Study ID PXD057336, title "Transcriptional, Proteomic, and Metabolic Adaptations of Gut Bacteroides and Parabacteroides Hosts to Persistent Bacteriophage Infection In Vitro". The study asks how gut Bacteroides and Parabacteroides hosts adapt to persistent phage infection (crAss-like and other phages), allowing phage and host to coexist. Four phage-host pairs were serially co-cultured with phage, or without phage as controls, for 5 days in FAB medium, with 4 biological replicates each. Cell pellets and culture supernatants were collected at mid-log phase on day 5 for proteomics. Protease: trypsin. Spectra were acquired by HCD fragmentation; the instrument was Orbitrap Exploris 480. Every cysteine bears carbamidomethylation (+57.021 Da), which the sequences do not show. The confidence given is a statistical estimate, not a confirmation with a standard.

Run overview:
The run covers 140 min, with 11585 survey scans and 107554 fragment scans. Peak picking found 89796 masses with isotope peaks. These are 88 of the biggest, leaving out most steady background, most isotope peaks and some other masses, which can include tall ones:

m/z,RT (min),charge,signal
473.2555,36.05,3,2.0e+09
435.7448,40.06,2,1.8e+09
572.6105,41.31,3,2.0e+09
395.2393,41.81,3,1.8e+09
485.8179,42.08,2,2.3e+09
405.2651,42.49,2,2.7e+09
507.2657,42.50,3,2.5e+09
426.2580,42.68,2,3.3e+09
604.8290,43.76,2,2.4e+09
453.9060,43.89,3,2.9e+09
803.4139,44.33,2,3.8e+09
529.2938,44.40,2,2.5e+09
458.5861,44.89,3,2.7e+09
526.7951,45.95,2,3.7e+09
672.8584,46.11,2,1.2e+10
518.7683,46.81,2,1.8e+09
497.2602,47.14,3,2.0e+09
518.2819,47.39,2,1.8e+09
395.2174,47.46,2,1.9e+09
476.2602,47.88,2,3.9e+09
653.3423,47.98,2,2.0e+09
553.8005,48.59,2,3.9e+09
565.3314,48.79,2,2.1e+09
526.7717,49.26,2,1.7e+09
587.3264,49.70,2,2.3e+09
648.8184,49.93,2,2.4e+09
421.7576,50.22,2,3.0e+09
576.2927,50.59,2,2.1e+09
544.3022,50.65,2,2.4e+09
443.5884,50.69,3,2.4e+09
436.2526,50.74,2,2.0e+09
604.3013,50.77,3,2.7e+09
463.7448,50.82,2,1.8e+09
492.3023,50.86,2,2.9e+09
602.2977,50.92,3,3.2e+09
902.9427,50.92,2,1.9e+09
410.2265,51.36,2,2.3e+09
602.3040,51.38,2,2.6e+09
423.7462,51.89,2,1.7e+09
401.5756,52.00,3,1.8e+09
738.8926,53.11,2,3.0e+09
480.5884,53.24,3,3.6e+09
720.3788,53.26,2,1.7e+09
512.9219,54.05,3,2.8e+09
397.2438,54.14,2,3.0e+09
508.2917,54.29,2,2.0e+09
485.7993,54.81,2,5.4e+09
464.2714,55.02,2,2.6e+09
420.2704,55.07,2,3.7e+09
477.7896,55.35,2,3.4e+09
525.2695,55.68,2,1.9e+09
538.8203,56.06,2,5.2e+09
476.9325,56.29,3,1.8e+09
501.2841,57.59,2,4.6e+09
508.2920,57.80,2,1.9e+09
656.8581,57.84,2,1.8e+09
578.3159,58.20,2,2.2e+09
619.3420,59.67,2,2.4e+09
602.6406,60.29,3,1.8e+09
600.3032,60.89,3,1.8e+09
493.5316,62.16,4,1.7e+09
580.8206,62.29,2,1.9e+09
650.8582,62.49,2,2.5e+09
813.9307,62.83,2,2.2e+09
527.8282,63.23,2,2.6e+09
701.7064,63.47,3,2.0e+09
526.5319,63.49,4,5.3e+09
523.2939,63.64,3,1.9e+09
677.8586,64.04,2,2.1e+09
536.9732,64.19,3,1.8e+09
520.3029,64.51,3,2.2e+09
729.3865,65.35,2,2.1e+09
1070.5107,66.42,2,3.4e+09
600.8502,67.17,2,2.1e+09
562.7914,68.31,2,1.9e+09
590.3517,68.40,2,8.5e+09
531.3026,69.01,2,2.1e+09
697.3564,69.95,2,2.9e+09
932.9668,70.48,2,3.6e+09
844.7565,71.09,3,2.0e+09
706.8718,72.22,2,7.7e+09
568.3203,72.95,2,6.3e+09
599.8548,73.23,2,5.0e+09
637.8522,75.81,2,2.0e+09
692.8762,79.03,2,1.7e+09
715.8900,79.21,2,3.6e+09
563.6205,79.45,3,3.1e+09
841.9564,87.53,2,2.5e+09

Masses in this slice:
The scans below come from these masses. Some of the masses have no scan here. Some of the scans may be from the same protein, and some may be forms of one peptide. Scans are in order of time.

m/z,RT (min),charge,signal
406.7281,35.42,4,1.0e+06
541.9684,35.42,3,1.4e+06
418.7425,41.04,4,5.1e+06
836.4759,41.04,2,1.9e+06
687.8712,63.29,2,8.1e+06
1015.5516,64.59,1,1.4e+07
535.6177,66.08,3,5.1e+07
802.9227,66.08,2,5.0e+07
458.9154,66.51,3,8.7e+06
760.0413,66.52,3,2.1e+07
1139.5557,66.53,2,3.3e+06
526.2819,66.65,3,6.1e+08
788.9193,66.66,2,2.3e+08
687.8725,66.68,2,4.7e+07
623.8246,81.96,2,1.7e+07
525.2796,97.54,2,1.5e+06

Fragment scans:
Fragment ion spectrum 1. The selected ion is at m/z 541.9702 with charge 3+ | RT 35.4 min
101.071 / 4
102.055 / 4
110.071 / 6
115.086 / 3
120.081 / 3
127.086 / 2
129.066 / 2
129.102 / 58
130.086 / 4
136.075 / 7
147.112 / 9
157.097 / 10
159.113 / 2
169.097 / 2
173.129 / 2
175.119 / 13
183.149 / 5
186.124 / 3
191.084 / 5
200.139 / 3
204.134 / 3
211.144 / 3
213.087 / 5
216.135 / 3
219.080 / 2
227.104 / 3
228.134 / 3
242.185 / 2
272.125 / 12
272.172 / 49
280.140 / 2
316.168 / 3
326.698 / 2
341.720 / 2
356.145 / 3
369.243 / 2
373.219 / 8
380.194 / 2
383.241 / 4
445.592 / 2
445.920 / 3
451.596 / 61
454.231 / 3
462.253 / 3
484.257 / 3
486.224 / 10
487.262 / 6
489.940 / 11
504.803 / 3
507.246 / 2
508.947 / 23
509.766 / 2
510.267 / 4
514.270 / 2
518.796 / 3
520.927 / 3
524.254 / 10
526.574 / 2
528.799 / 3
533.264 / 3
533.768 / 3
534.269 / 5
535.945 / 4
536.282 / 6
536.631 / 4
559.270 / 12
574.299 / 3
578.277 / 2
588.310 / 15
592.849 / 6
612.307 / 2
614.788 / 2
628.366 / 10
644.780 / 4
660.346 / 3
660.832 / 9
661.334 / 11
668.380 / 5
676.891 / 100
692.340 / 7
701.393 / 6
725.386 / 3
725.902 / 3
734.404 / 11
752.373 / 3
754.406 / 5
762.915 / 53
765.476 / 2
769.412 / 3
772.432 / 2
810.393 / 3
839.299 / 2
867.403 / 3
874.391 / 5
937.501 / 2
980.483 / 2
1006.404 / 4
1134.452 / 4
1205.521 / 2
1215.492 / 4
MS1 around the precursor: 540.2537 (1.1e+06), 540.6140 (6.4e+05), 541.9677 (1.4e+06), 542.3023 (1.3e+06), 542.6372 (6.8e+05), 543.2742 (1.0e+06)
Annotated peaks: 101.071 (immonium Q) | 129.102 (a(2)) | 157.097 (b(2)) | 169.097 (internal-PA) | 175.119 (y(1)) | 200.139 (internal-AK) | 213.087 (internal-DP) | 272.125 (b(3)) | 373.219 (y(3)) | 451.596 (y(12)³⁺) | 462.253 (b(9)²⁺) | 487.262 (y(4)) | 489.940 (y(13)³⁺) | 508.947 (y(14)³⁺) | 518.796 (b(10)²⁺) | 528.799 (y(9)²⁺) | 588.310 (y(5)) | 592.849 (y(10)²⁺) | 628.366 (y(11)²⁺) | 668.380 (y(12)-NH3²⁺) | 676.891 (y(12)²⁺) | 701.393 (y(6)) | 725.386 (b(14)²⁺) | 734.404 (y(13)²⁺) | 762.915 (y(14)²⁺) | 772.432 (y(7))
Suggested sequence: VGDPAKRQAITNPTR
Confidence: 99%

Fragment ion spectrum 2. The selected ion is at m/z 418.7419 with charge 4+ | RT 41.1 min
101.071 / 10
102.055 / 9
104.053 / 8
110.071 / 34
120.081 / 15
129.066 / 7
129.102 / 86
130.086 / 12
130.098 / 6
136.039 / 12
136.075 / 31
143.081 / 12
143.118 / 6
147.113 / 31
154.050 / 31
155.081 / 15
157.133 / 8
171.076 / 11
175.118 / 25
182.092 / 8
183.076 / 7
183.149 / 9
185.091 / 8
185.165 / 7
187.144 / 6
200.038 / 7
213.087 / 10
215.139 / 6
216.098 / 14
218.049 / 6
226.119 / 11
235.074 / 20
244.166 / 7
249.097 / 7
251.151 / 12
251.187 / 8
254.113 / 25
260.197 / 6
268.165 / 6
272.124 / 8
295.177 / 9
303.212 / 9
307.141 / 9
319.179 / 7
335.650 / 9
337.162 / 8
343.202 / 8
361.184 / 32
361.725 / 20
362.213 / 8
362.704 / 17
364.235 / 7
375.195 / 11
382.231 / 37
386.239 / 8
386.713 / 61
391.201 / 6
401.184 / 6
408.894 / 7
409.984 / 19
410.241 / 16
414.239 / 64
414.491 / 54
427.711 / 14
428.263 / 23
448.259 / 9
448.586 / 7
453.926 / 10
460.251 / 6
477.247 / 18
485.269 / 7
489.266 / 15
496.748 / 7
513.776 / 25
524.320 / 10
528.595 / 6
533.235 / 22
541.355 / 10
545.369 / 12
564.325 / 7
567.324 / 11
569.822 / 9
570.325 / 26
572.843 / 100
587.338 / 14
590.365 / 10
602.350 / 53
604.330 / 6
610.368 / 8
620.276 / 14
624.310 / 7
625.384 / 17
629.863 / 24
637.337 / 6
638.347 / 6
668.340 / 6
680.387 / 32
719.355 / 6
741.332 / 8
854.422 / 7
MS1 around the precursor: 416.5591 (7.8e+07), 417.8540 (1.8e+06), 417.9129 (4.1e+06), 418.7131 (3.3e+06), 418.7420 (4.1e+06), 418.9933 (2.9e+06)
Annotated peaks: 101.071 (a(1)) | 175.118 (y(1)) | 182.092 (b(2)-H2O) | 183.076 (b(2)-NH3) | 295.177 (b(3)-H2O) | 303.212 (y(2)) | 382.231 (y(10)³⁺) | 386.239 (a(4)) | 414.239 (b(4)) | 414.491 (precursor-NH3⁴⁺) | 453.926 (y(12)³⁺) | 524.320 (y(9)²⁺) | 564.325 (y(10)-NH3²⁺) | 572.843 (y(10)²⁺) | 590.365 (y(5)) | 629.863 (y(11)²⁺) | 680.387 (y(12)²⁺)
Suggested sequence: QAITNPTRTVSSIKR
Confidence: 99%
Probable co-eluting peptide: AQHPDAVVLAHPECK/4 at m/z 418.71, with 147.113 (y(1)) | 307.141 (y(2)) | 337.162 (b(3)) | 533.235 (y(4)) | 620.276 (b(6)) | 741.332 (y(6)) | 854.422 (y(7))

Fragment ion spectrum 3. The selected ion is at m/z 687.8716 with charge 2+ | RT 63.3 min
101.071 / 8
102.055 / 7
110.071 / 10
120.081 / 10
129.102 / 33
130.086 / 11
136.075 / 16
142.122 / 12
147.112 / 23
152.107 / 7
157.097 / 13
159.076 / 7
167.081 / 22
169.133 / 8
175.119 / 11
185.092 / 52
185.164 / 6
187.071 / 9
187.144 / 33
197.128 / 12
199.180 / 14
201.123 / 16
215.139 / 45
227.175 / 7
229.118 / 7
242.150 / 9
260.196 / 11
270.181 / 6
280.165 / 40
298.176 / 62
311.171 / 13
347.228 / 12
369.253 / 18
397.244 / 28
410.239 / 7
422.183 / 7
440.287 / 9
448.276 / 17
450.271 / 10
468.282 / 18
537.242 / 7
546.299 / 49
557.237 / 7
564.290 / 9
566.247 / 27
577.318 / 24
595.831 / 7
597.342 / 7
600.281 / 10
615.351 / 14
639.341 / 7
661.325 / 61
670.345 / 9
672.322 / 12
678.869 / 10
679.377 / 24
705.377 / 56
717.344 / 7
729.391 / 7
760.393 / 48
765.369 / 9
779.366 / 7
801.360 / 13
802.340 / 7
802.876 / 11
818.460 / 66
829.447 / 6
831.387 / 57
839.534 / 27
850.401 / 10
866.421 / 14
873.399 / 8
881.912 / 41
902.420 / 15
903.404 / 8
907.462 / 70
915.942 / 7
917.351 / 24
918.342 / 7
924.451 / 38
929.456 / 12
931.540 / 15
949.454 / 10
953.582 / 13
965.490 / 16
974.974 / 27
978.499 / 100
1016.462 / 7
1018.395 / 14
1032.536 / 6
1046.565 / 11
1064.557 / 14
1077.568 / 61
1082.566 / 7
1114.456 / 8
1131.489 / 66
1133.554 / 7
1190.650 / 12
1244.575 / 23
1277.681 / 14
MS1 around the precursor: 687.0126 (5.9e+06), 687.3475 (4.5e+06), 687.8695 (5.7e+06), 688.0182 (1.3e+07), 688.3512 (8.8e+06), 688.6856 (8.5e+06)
Annotated peaks: 102.055 (immonium E) | 120.081 (immonium F) | 129.102 (y(1)-H2O) | 130.086 (y(1)-NH3) | 147.112 (y(1)) | 157.097 (a(2)) | 167.081 (b(2)-H2O) | 185.092 (b(2)) | 270.181 (a(3)) | 280.165 (b(3)-H2O) | 298.176 (b(3)) | 397.244 (b(4)) | 440.287 (a(5)) | 450.271 (b(5)-H2O) | 468.282 (b(5)) | 546.299 (y(5)) | 595.831 (y(11)²⁺) | 597.342 (b(6)-H2O) | 615.351 (b(6)) | 639.341 (y(12)²⁺) | 661.325 (y(6)) | 678.869 (precursor-H2O²⁺) | 760.393 (y(7)) | 829.447 (b(8)) | 907.462 (y(8)) | 978.499 (y(9)) | 1077.568 (y(10)) | 1190.650 (y(11)) | 1277.681 (y(12))
Suggested sequence: PSIVAFVDGGERK
Confidence: 99%

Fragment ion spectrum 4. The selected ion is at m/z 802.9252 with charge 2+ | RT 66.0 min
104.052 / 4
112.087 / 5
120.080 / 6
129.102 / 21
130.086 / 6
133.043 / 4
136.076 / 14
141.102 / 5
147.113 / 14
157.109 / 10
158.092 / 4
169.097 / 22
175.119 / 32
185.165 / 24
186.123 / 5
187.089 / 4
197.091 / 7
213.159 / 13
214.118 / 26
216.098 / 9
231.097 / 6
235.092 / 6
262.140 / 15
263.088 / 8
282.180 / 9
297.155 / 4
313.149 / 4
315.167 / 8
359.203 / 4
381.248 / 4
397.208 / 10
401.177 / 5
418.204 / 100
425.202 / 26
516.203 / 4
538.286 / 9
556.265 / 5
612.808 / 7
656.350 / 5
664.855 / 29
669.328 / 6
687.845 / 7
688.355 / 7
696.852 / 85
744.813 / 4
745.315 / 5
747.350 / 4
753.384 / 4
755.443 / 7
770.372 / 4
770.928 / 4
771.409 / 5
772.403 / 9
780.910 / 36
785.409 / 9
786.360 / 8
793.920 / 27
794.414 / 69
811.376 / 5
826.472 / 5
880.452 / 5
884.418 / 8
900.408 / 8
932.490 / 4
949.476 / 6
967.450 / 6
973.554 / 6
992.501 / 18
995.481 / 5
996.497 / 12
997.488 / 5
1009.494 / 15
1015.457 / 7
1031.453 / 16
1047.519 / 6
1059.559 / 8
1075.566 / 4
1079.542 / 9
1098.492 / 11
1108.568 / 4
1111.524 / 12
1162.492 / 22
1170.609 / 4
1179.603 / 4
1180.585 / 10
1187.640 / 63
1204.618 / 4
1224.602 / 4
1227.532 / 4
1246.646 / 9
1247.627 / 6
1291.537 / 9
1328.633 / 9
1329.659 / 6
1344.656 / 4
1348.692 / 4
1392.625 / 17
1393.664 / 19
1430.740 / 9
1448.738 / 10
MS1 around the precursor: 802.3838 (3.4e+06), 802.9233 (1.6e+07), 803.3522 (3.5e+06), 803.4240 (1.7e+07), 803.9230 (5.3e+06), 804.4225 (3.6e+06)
Annotated peaks: 112.087 (immonium R-NH3) | 120.080 (immonium F) | 157.109 (y(1)-H2O) | 158.092 (y(1)-NH3) | 175.119 (y(1)) | 359.203 (b(3)) | 401.177 (y(4)-NH3) | 418.204 (y(4)) | 516.203 (y(5)-NH3) | 755.443 (b(7)) | 793.920 (precursor-H2O²⁺) | 794.414 (precursor-NH3²⁺) | 826.472 (b(8)) | 949.476 (y(9)) | 973.554 (b(9)) | 1170.609 (b(11)-NH3) | 1187.640 (b(11)) | 1246.646 (y(12)) | 1329.659 (y(13)-H2O) | 1430.740 (b(14)) | 1448.738 (y(14))
Suggested sequence: RTTPSIVAFVDGGER
Confidence: 99%
Probable co-eluting peptide: VNTEMM[+15.9949]NTMIYDK/2 at m/z 803.35, with 147.113 (y(1)) | 214.118 (b(2)) | 262.140 (y(2)) | 315.167 (b(3)) | 425.202 (y(3)) | 538.286 (y(4)) | 669.328 (y(5)) | 770.372 (y(6)) | 884.418 (y(7)) | 1031.453 (y(8)) | 1162.492 (y(9)) | 1291.537 (y(10))

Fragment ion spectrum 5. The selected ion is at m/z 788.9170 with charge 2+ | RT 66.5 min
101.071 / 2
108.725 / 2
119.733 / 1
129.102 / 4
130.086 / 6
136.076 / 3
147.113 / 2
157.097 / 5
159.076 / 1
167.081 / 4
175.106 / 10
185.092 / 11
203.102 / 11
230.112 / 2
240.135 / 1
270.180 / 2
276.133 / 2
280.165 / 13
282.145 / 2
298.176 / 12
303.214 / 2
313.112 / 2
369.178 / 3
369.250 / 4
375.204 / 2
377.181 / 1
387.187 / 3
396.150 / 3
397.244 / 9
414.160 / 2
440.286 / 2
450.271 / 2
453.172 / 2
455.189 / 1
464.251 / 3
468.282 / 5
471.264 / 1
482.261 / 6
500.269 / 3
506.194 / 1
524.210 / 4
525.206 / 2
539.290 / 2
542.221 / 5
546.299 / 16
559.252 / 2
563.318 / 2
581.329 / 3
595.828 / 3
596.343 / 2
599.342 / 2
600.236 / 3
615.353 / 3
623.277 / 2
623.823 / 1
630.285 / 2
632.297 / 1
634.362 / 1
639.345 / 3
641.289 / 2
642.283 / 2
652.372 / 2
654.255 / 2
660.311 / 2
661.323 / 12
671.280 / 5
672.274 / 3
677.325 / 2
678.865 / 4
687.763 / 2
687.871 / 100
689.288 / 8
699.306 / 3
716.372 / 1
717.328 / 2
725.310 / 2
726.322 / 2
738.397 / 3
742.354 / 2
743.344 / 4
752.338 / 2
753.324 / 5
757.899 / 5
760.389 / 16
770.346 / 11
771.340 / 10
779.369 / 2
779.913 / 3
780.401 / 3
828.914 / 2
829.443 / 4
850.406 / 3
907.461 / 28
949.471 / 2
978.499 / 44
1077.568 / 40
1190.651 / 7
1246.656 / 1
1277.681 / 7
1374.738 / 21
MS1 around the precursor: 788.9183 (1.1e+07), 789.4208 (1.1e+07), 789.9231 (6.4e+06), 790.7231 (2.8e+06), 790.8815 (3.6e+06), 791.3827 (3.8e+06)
Against scan 3, this peptide measures about 202.09 Da heavier. Shared peaks include that scan's y(7), y(8), y(9), y(10), y(11), y(11)²⁺, y(12) and y(12)²⁺. Moved by the same mass: scan 3's b(2) to 387.187 (b(4) here), b(3) to 500.269 (b(5) here), b(4) to 599.342 (b(6) here).
Annotated peaks: 129.102 (y(1)-H2O) | 130.086 (y(1)-NH3) | 147.113 (y(1)) | 175.106 (a(2)) | 185.092 (b(2)-H2O) | 203.102 (b(2)) | 280.165 (internal-PSI-H2O) | 282.145 (b(3)-H2O) | 298.176 (internal-PSI) | 303.214 (y(2)) | 369.178 (b(4)-H2O) | 387.187 (b(4)) | 397.244 (internal-PSIV) | 468.282 (internal-PSIVA) | 471.264 (y(4)-H2O) | 482.261 (b(5)-H2O) | 500.269 (b(5)) | 539.290 (y(10)²⁺) | 546.299 (y(5)) | 581.329 (b(6)-H2O) | 595.828 (y(11)²⁺) | 599.342 (b(6)) | 615.353 (internal-PSIVAF) | 639.345 (y(12)²⁺) | 652.372 (b(7)-H2O) | 661.323 (y(6)) | 678.865 (y(13)-H2O²⁺) | 687.871 (y(13)²⁺) | 738.397 (y(14)²⁺) | 760.389 (y(7)) | 779.913 (precursor-H2O²⁺) | 780.401 (precursor-NH3²⁺) | 907.461 (y(8)) | 978.499 (y(9)) | 1077.568 (y(10)) | 1190.651 (y(11)) | 1277.681 (y(12)) | 1374.738 (y(13))
Suggested sequence: TTPSIVAFVDGGERK
Confidence: 99%

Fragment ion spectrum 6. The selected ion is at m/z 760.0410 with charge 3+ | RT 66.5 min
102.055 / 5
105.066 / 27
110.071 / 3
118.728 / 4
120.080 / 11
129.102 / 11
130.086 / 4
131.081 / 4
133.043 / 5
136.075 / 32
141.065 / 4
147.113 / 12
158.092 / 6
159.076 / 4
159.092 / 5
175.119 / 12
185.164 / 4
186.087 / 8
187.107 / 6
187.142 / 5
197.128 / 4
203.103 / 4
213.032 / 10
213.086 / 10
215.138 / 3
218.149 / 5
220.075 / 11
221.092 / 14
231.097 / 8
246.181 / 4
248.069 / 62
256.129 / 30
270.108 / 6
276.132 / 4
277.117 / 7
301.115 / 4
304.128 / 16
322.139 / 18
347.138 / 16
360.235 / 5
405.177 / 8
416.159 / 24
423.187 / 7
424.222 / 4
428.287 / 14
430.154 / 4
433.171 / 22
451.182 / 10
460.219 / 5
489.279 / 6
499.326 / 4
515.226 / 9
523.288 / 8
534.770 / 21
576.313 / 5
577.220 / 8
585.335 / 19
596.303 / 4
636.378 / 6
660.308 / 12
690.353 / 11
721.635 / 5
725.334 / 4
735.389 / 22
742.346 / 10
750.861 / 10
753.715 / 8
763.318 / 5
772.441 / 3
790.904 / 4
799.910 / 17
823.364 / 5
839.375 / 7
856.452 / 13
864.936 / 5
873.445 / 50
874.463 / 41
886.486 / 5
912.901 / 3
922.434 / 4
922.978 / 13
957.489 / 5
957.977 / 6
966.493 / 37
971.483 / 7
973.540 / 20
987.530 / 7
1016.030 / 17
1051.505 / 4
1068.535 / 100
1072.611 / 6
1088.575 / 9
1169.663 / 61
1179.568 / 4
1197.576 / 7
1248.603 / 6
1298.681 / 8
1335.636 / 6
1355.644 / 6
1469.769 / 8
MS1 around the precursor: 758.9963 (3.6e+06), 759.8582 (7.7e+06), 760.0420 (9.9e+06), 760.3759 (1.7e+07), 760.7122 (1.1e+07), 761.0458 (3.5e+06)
Annotated peaks: 102.055 (immonium E) | 120.080 (immonium F) | 133.043 (immonium C(cam)) | 158.092 (y(1)-NH3) | 175.119 (y(1)) | 186.087 (internal-AN) | 187.107 (internal-VS) | 197.128 (internal-PV) | 220.075 (a(2)) | 248.069 (b(2)) | 277.117 (internal-FE) | 301.115 (internal-EGN) | 347.138 (b(3)) | 360.235 (y(3)) | 416.159 (b(4)-H2O) | 430.154 (internal-EGNE) | 489.279 (y(4)) | 515.226 (b(5)-H2O) | 576.313 (y(5)) | 585.335 (y(11)²⁺) | 690.353 (y(6)) | 735.389 (y(14)²⁺) | 790.904 (y(15)-H2O²⁺) | 799.910 (y(15)²⁺) | 864.936 (y(16)-NH3²⁺) | 873.445 (y(16)²⁺) | 922.978 (y(17)²⁺) | 957.489 (y(18)-H2O²⁺) | 957.977 (y(18)-NH3²⁺) | 966.493 (y(18)²⁺) | 973.540 (y(9)) | 1016.030 (y(19)²⁺) | 1072.611 (y(10)) | 1169.663 (y(11)) | 1469.769 (y(14))
Suggested sequence: SCVSVFEGNEPVVIANSEGKR
Confidence: 99%

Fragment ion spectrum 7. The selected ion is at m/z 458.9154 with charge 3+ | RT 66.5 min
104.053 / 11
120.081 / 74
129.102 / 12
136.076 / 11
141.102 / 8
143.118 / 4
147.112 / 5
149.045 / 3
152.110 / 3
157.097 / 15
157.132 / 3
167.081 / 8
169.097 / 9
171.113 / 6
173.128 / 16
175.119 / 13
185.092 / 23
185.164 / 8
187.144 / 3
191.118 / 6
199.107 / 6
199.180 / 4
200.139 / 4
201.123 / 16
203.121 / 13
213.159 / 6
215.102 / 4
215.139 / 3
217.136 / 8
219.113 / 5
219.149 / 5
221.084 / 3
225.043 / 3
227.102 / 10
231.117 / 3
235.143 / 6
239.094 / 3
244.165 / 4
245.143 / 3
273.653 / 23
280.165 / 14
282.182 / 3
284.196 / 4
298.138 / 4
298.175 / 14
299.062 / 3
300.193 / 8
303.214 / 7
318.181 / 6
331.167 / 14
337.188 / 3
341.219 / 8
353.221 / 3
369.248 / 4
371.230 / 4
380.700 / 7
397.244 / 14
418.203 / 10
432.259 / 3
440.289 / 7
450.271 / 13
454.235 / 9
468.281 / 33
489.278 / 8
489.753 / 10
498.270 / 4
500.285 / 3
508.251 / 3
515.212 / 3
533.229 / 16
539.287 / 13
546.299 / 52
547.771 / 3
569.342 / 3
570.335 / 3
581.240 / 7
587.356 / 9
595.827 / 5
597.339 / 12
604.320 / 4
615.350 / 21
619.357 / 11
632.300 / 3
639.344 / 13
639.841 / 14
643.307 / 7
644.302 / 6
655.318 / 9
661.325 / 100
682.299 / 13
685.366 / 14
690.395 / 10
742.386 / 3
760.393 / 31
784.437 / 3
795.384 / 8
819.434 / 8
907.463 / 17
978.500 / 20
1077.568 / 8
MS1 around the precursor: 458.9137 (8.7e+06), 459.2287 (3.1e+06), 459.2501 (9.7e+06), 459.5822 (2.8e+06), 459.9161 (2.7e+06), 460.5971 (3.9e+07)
The same neutral mass as scan 3, at another charge, but 3 min later. Recurring here: scan 3's y(5), y(6), y(7), y(8), y(9), y(10), y(11)²⁺ and y(12)²⁺.
Annotated peaks: 120.081 (immonium F) | 129.102 (y(1)-H2O) | 143.118 (internal-VA-CO) | 147.112 (y(1)) | 152.110 (y(2)²⁺) | 157.097 (a(2)) | 167.081 (b(2)-H2O) | 171.113 (internal-VA) | 173.128 (internal-SI-CO) | 185.092 (b(2)) | 185.164 (internal-IV-CO) | 191.118 (internal-AF-CO) | 201.123 (internal-SI) | 213.159 (internal-IV) | 215.102 (internal-VD) | 219.113 (internal-AF) | 245.143 (y(4)²⁺) | 273.653 (y(5)²⁺) | 280.165 (b(3)-H2O) | 282.182 (internal-SIV-H2O) | 284.196 (internal-IVA) | 298.175 (b(3)) | 300.193 (internal-SIV) | 303.214 (y(2)) | 318.181 (internal-VAF) | 331.167 (y(6)²⁺) | 369.248 (a(4)) | 371.230 (internal-SIVA) | 380.700 (y(7)²⁺) | 397.244 (b(4)) | 432.259 (y(3)) | 440.289 (a(5)) | 450.271 (b(5)-H2O) | 454.235 (y(8)²⁺) | 468.281 (b(5)) | 489.278 (y(4)) | 489.753 (y(9)²⁺) | 539.287 (y(10)²⁺) | 546.299 (y(5)) | 587.356 (a(6)) | 595.827 (y(11)²⁺) | 597.339 (b(6)-H2O) | 615.350 (b(6)) | 639.344 (y(12)²⁺) | 639.841 (y(12)²⁺+i) | 644.302 (y(6)-NH3) | 661.325 (y(6)) | 742.386 (y(7)-H2O) | 760.393 (y(7)) | 907.463 (y(8)) | 978.500 (y(9)) | 1077.568 (y(10))
Suggested sequence: PSIVAFVDGGERK
Confidence: 99%

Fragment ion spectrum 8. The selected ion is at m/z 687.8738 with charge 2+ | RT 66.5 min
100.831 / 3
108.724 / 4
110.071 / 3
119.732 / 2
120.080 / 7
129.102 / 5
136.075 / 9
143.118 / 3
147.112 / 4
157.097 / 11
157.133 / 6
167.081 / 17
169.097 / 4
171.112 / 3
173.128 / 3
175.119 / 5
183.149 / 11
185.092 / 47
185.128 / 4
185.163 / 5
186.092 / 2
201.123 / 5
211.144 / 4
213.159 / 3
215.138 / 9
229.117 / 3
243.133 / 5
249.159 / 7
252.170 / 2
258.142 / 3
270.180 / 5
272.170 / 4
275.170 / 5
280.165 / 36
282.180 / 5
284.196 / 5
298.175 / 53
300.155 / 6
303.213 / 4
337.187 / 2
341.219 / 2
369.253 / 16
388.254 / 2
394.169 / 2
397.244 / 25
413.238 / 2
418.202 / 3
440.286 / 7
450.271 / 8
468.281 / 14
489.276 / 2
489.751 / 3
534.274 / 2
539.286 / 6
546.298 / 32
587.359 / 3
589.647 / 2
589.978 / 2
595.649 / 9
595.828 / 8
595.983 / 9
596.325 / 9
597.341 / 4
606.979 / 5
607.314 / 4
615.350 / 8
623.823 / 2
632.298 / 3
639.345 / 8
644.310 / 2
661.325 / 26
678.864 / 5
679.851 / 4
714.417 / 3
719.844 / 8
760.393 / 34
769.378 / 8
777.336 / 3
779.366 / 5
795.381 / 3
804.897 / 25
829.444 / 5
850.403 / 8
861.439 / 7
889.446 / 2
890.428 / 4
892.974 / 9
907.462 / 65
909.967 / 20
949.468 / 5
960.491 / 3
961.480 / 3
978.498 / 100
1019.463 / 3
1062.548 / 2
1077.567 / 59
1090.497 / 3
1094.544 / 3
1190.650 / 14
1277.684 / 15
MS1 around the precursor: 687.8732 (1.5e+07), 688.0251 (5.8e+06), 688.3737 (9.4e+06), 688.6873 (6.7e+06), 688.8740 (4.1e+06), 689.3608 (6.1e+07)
Same precursor as scan 3, but 3 min later. Shared peaks include scan 3's y(7), y(8), y(9), y(10), y(11), y(11)²⁺, y(12) and y(12)²⁺.
Annotated peaks: 120.080 (immonium F) | 129.102 (y(1)-H2O) | 143.118 (internal-VA-CO) | 147.112 (y(1)) | 157.097 (a(2)) | 167.081 (b(2)-H2O) | 171.112 (internal-VA) | 173.128 (internal-SI-CO) | 185.092 (b(2)) | 185.163 (internal-IV-CO) | 201.123 (internal-SI) | 213.159 (internal-IV) | 270.180 (a(3)) | 280.165 (b(3)-H2O) | 284.196 (internal-IVA) | 298.175 (b(3)) | 303.213 (y(2)) | 397.244 (b(4)) | 440.286 (a(5)) | 450.271 (b(5)-H2O) | 468.281 (b(5)) | 489.276 (y(4)) | 489.751 (y(9)²⁺) | 539.286 (y(10)²⁺) | 546.298 (y(5)) | 595.828 (y(11)²⁺) | 596.325 (y(11)²⁺+i) | 597.341 (b(6)-H2O) | 615.350 (b(6)) | 639.345 (y(12)²⁺) | 661.325 (y(6)) | 678.864 (precursor-H2O²⁺) | 714.417 (b(7)) | 760.393 (y(7)) | 829.444 (b(8)) | 889.446 (y(8)-H2O) | 890.428 (y(8)-NH3) | 907.462 (y(8)) | 960.491 (y(9)-H2O) | 961.480 (y(9)-NH3) | 978.498 (y(9)) | 1077.567 (y(10)) | 1190.650 (y(11)) | 1277.684 (y(12))
Suggested sequence: PSIVAFVDGGERK
Confidence: 99%

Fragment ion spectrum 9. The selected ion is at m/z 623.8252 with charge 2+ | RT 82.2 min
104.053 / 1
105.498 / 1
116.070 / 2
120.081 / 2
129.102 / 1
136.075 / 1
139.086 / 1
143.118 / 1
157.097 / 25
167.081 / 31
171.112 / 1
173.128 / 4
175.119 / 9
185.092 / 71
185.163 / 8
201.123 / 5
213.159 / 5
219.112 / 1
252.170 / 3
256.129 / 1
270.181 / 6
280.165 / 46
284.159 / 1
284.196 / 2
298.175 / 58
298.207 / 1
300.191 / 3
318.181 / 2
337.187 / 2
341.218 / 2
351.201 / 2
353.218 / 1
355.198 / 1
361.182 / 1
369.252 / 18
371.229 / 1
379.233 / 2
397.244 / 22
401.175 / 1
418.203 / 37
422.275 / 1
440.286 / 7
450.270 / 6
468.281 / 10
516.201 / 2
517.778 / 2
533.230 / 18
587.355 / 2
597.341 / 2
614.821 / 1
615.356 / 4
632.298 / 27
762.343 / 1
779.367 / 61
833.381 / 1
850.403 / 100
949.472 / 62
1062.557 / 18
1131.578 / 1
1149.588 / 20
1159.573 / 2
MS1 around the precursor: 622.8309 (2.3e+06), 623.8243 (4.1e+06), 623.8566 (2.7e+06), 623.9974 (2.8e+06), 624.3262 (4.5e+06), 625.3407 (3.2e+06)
Against scan 7, this peptide measures about 128.09 Da lighter. Recurring here: that scan's b(2), b(3), b(4) and b(5). Moved by the same mass: that scan's y(2) to 175.119 (y(1) here), y(4) to 361.182 (y(3) here), y(5) to 418.203 (y(4) here), y(6) to 533.230 (y(5) here), y(7) to 632.298 (y(6) here).
Annotated peaks: 120.081 (immonium F) | 143.118 (internal-VA-CO) | 157.097 (a(2)) | 167.081 (b(2)-H2O) | 171.112 (internal-VA) | 173.128 (internal-SI-CO) | 175.119 (y(1)) | 185.092 (b(2)) | 185.163 (internal-IV-CO) | 201.123 (internal-SI) | 213.159 (internal-IV) | 219.112 (internal-AF) | 270.181 (a(3)) | 280.165 (b(3)-H2O) | 284.196 (internal-IVA) | 298.175 (b(3)) | 300.191 (internal-SIV) | 318.181 (internal-VAF) | 361.182 (y(3)) | 371.229 (internal-SIVA) | 379.233 (b(4)-H2O) | 397.244 (b(4)) | 401.175 (y(4)-NH3) | 418.203 (y(4)) | 440.286 (a(5)) | 450.270 (b(5)-H2O) | 468.281 (b(5)) | 516.201 (y(5)-NH3) | 533.230 (y(5)) | 597.341 (b(6)-H2O) | 614.821 (precursor-H2O²⁺) | 632.298 (y(6)) | 762.343 (y(7)-NH3) | 779.367 (y(7)) | 833.381 (y(8)-NH3) | 850.403 (y(8)) | 949.472 (y(9)) | 1062.557 (y(10)) | 1131.578 (y(11)-H2O) | 1149.588 (y(11))
Suggested sequence: PSIVAFVDGGER
Confidence: 99%

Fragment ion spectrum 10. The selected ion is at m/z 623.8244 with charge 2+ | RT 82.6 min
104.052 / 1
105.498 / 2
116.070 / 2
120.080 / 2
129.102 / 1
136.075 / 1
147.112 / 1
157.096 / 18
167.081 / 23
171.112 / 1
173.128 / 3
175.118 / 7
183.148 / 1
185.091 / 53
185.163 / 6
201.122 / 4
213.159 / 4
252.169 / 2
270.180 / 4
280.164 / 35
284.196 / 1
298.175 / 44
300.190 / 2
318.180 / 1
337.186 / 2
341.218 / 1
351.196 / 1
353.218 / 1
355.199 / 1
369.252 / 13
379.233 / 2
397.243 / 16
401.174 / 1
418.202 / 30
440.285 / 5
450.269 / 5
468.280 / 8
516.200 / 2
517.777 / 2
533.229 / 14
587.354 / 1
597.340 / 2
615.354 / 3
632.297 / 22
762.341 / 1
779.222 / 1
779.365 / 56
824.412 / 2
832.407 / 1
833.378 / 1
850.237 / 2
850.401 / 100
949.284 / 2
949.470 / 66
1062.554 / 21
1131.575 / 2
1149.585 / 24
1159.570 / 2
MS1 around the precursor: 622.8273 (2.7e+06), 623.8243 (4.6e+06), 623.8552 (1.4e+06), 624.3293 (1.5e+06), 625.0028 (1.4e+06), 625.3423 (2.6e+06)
The same precursor as scan 9 and at about the same time. Shared peaks include scan 9's y(4), y(5), y(6), y(7), y(8), y(9), y(10) and y(11).
Annotated peaks: 120.080 (immonium F) | 157.096 (a(2)) | 167.081 (b(2)-H2O) | 171.112 (internal-VA) | 173.128 (internal-SI-CO) | 175.118 (y(1)) | 185.091 (b(2)) | 185.163 (internal-IV-CO) | 201.122 (internal-SI) | 213.159 (internal-IV) | 270.180 (a(3)) | 280.164 (b(3)-H2O) | 284.196 (internal-IVA) | 298.175 (b(3)) | 300.190 (internal-SIV) | 318.180 (internal-VAF) | 379.233 (b(4)-H2O) | 397.243 (b(4)) | 401.174 (y(4)-NH3) | 418.202 (y(4)) | 440.285 (a(5)) | 450.269 (b(5)-H2O) | 468.280 (b(5)) | 516.200 (y(5)-NH3) | 533.229 (y(5)) | 597.340 (b(6)-H2O) | 632.297 (y(6)) | 762.341 (y(7)-NH3) | 779.365 (y(7)) | 833.378 (y(8)-NH3) | 850.401 (y(8)) | 949.470 (y(9)) | 1062.554 (y(10)) | 1131.575 (y(11)-H2O) | 1149.585 (y(11))
Suggested sequence: PSIVAFVDGGER
Confidence: 99%

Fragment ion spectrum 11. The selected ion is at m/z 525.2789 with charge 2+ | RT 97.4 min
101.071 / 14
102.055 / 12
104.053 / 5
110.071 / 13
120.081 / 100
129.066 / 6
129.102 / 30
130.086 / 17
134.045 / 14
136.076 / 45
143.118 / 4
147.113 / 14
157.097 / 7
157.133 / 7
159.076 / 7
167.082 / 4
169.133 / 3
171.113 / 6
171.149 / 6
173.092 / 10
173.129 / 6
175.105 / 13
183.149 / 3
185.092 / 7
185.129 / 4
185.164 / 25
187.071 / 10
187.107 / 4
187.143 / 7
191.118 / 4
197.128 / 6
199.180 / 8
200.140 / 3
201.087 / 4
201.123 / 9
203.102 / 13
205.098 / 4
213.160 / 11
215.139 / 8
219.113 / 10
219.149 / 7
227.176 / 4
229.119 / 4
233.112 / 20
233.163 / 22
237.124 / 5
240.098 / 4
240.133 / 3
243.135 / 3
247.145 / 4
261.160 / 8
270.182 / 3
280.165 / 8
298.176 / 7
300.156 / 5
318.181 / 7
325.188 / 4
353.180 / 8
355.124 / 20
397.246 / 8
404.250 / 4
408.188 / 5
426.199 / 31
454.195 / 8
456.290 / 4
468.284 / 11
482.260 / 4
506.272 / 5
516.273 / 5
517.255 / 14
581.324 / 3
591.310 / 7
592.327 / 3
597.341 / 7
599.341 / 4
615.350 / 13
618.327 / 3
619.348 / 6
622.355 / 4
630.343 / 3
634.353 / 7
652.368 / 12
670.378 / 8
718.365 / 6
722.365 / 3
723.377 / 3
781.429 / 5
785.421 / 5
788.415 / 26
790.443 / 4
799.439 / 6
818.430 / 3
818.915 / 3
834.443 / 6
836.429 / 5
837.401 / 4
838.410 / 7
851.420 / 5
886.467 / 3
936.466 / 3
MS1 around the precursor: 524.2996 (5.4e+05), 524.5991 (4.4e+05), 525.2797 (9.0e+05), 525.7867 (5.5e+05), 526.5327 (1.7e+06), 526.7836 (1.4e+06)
Relative to scan 5, the neutral mass is about 527.28 Da lighter. Shared peaks include scan 5's b(2) and b(6). Shifted by that mass: that scan's y(6) to 134.045 (y(1) here), y(7) to 233.112 (y(2) here).
Annotated peaks: 120.081 (immonium F) | 134.045 (y(1)) | 185.092 (b(2)-H2O) | 203.102 (b(2)) | 233.112 (y(2)) | 280.165 (internal-PSI-H2O) | 298.176 (internal-PSI) | 300.156 (b(3)) | 318.181 (internal-VAF) | 397.246 (internal-PSIV) | 468.284 (internal-PSIVA) | 482.260 (b(5)-H2O) | 516.273 (precursor-H2O²⁺) | 581.324 (b(6)-H2O) | 599.341 (b(6)) | 615.350 (internal-PSIVAF) | 652.368 (b(7)-H2O) | 670.378 (b(7)) | 799.439 (b(8)-H2O)
Suggested sequence: TTPSIVAFVD
Confidence: 85%

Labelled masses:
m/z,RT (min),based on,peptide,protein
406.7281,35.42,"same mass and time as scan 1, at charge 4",VGDPAKRQAITNPTR,dnaK
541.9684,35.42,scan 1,VGDPAKRQAITNPTR,dnaK
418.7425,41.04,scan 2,QAITNPTRTVSSIKR,dnaK
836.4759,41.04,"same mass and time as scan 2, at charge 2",QAITNPTRTVSSIKR,dnaK
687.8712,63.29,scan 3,PSIVAFVDGGERK,dnaK
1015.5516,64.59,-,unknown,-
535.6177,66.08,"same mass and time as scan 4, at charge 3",RTTPSIVAFVDGGER,dnaK
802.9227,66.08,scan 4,RTTPSIVAFVDGGER,dnaK
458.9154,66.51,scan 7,PSIVAFVDGGERK,dnaK
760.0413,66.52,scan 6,SCVSVFEGNEPVVIANSEGKR,dnaK
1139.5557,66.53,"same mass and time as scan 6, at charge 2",SCVSVFEGNEPVVIANSEGKR,dnaK
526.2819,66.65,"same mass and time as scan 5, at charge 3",TTPSIVAFVDGGERK,dnaK
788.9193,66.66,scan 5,TTPSIVAFVDGGERK,dnaK
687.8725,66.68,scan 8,PSIVAFVDGGERK,dnaK
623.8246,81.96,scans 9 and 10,PSIVAFVDGGER,dnaK
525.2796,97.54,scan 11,TTPSIVAFVD,dnaK

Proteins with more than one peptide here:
- Scans 1, 2, 3, 4, 5, 6, 7, 8, 9, 10 and 11: 8 peptides of Chaperone protein DnaK (dnaK, A0A6N2W131, Bacteroides intestinalis). These scans cover residues 14-71 of its 639 residues.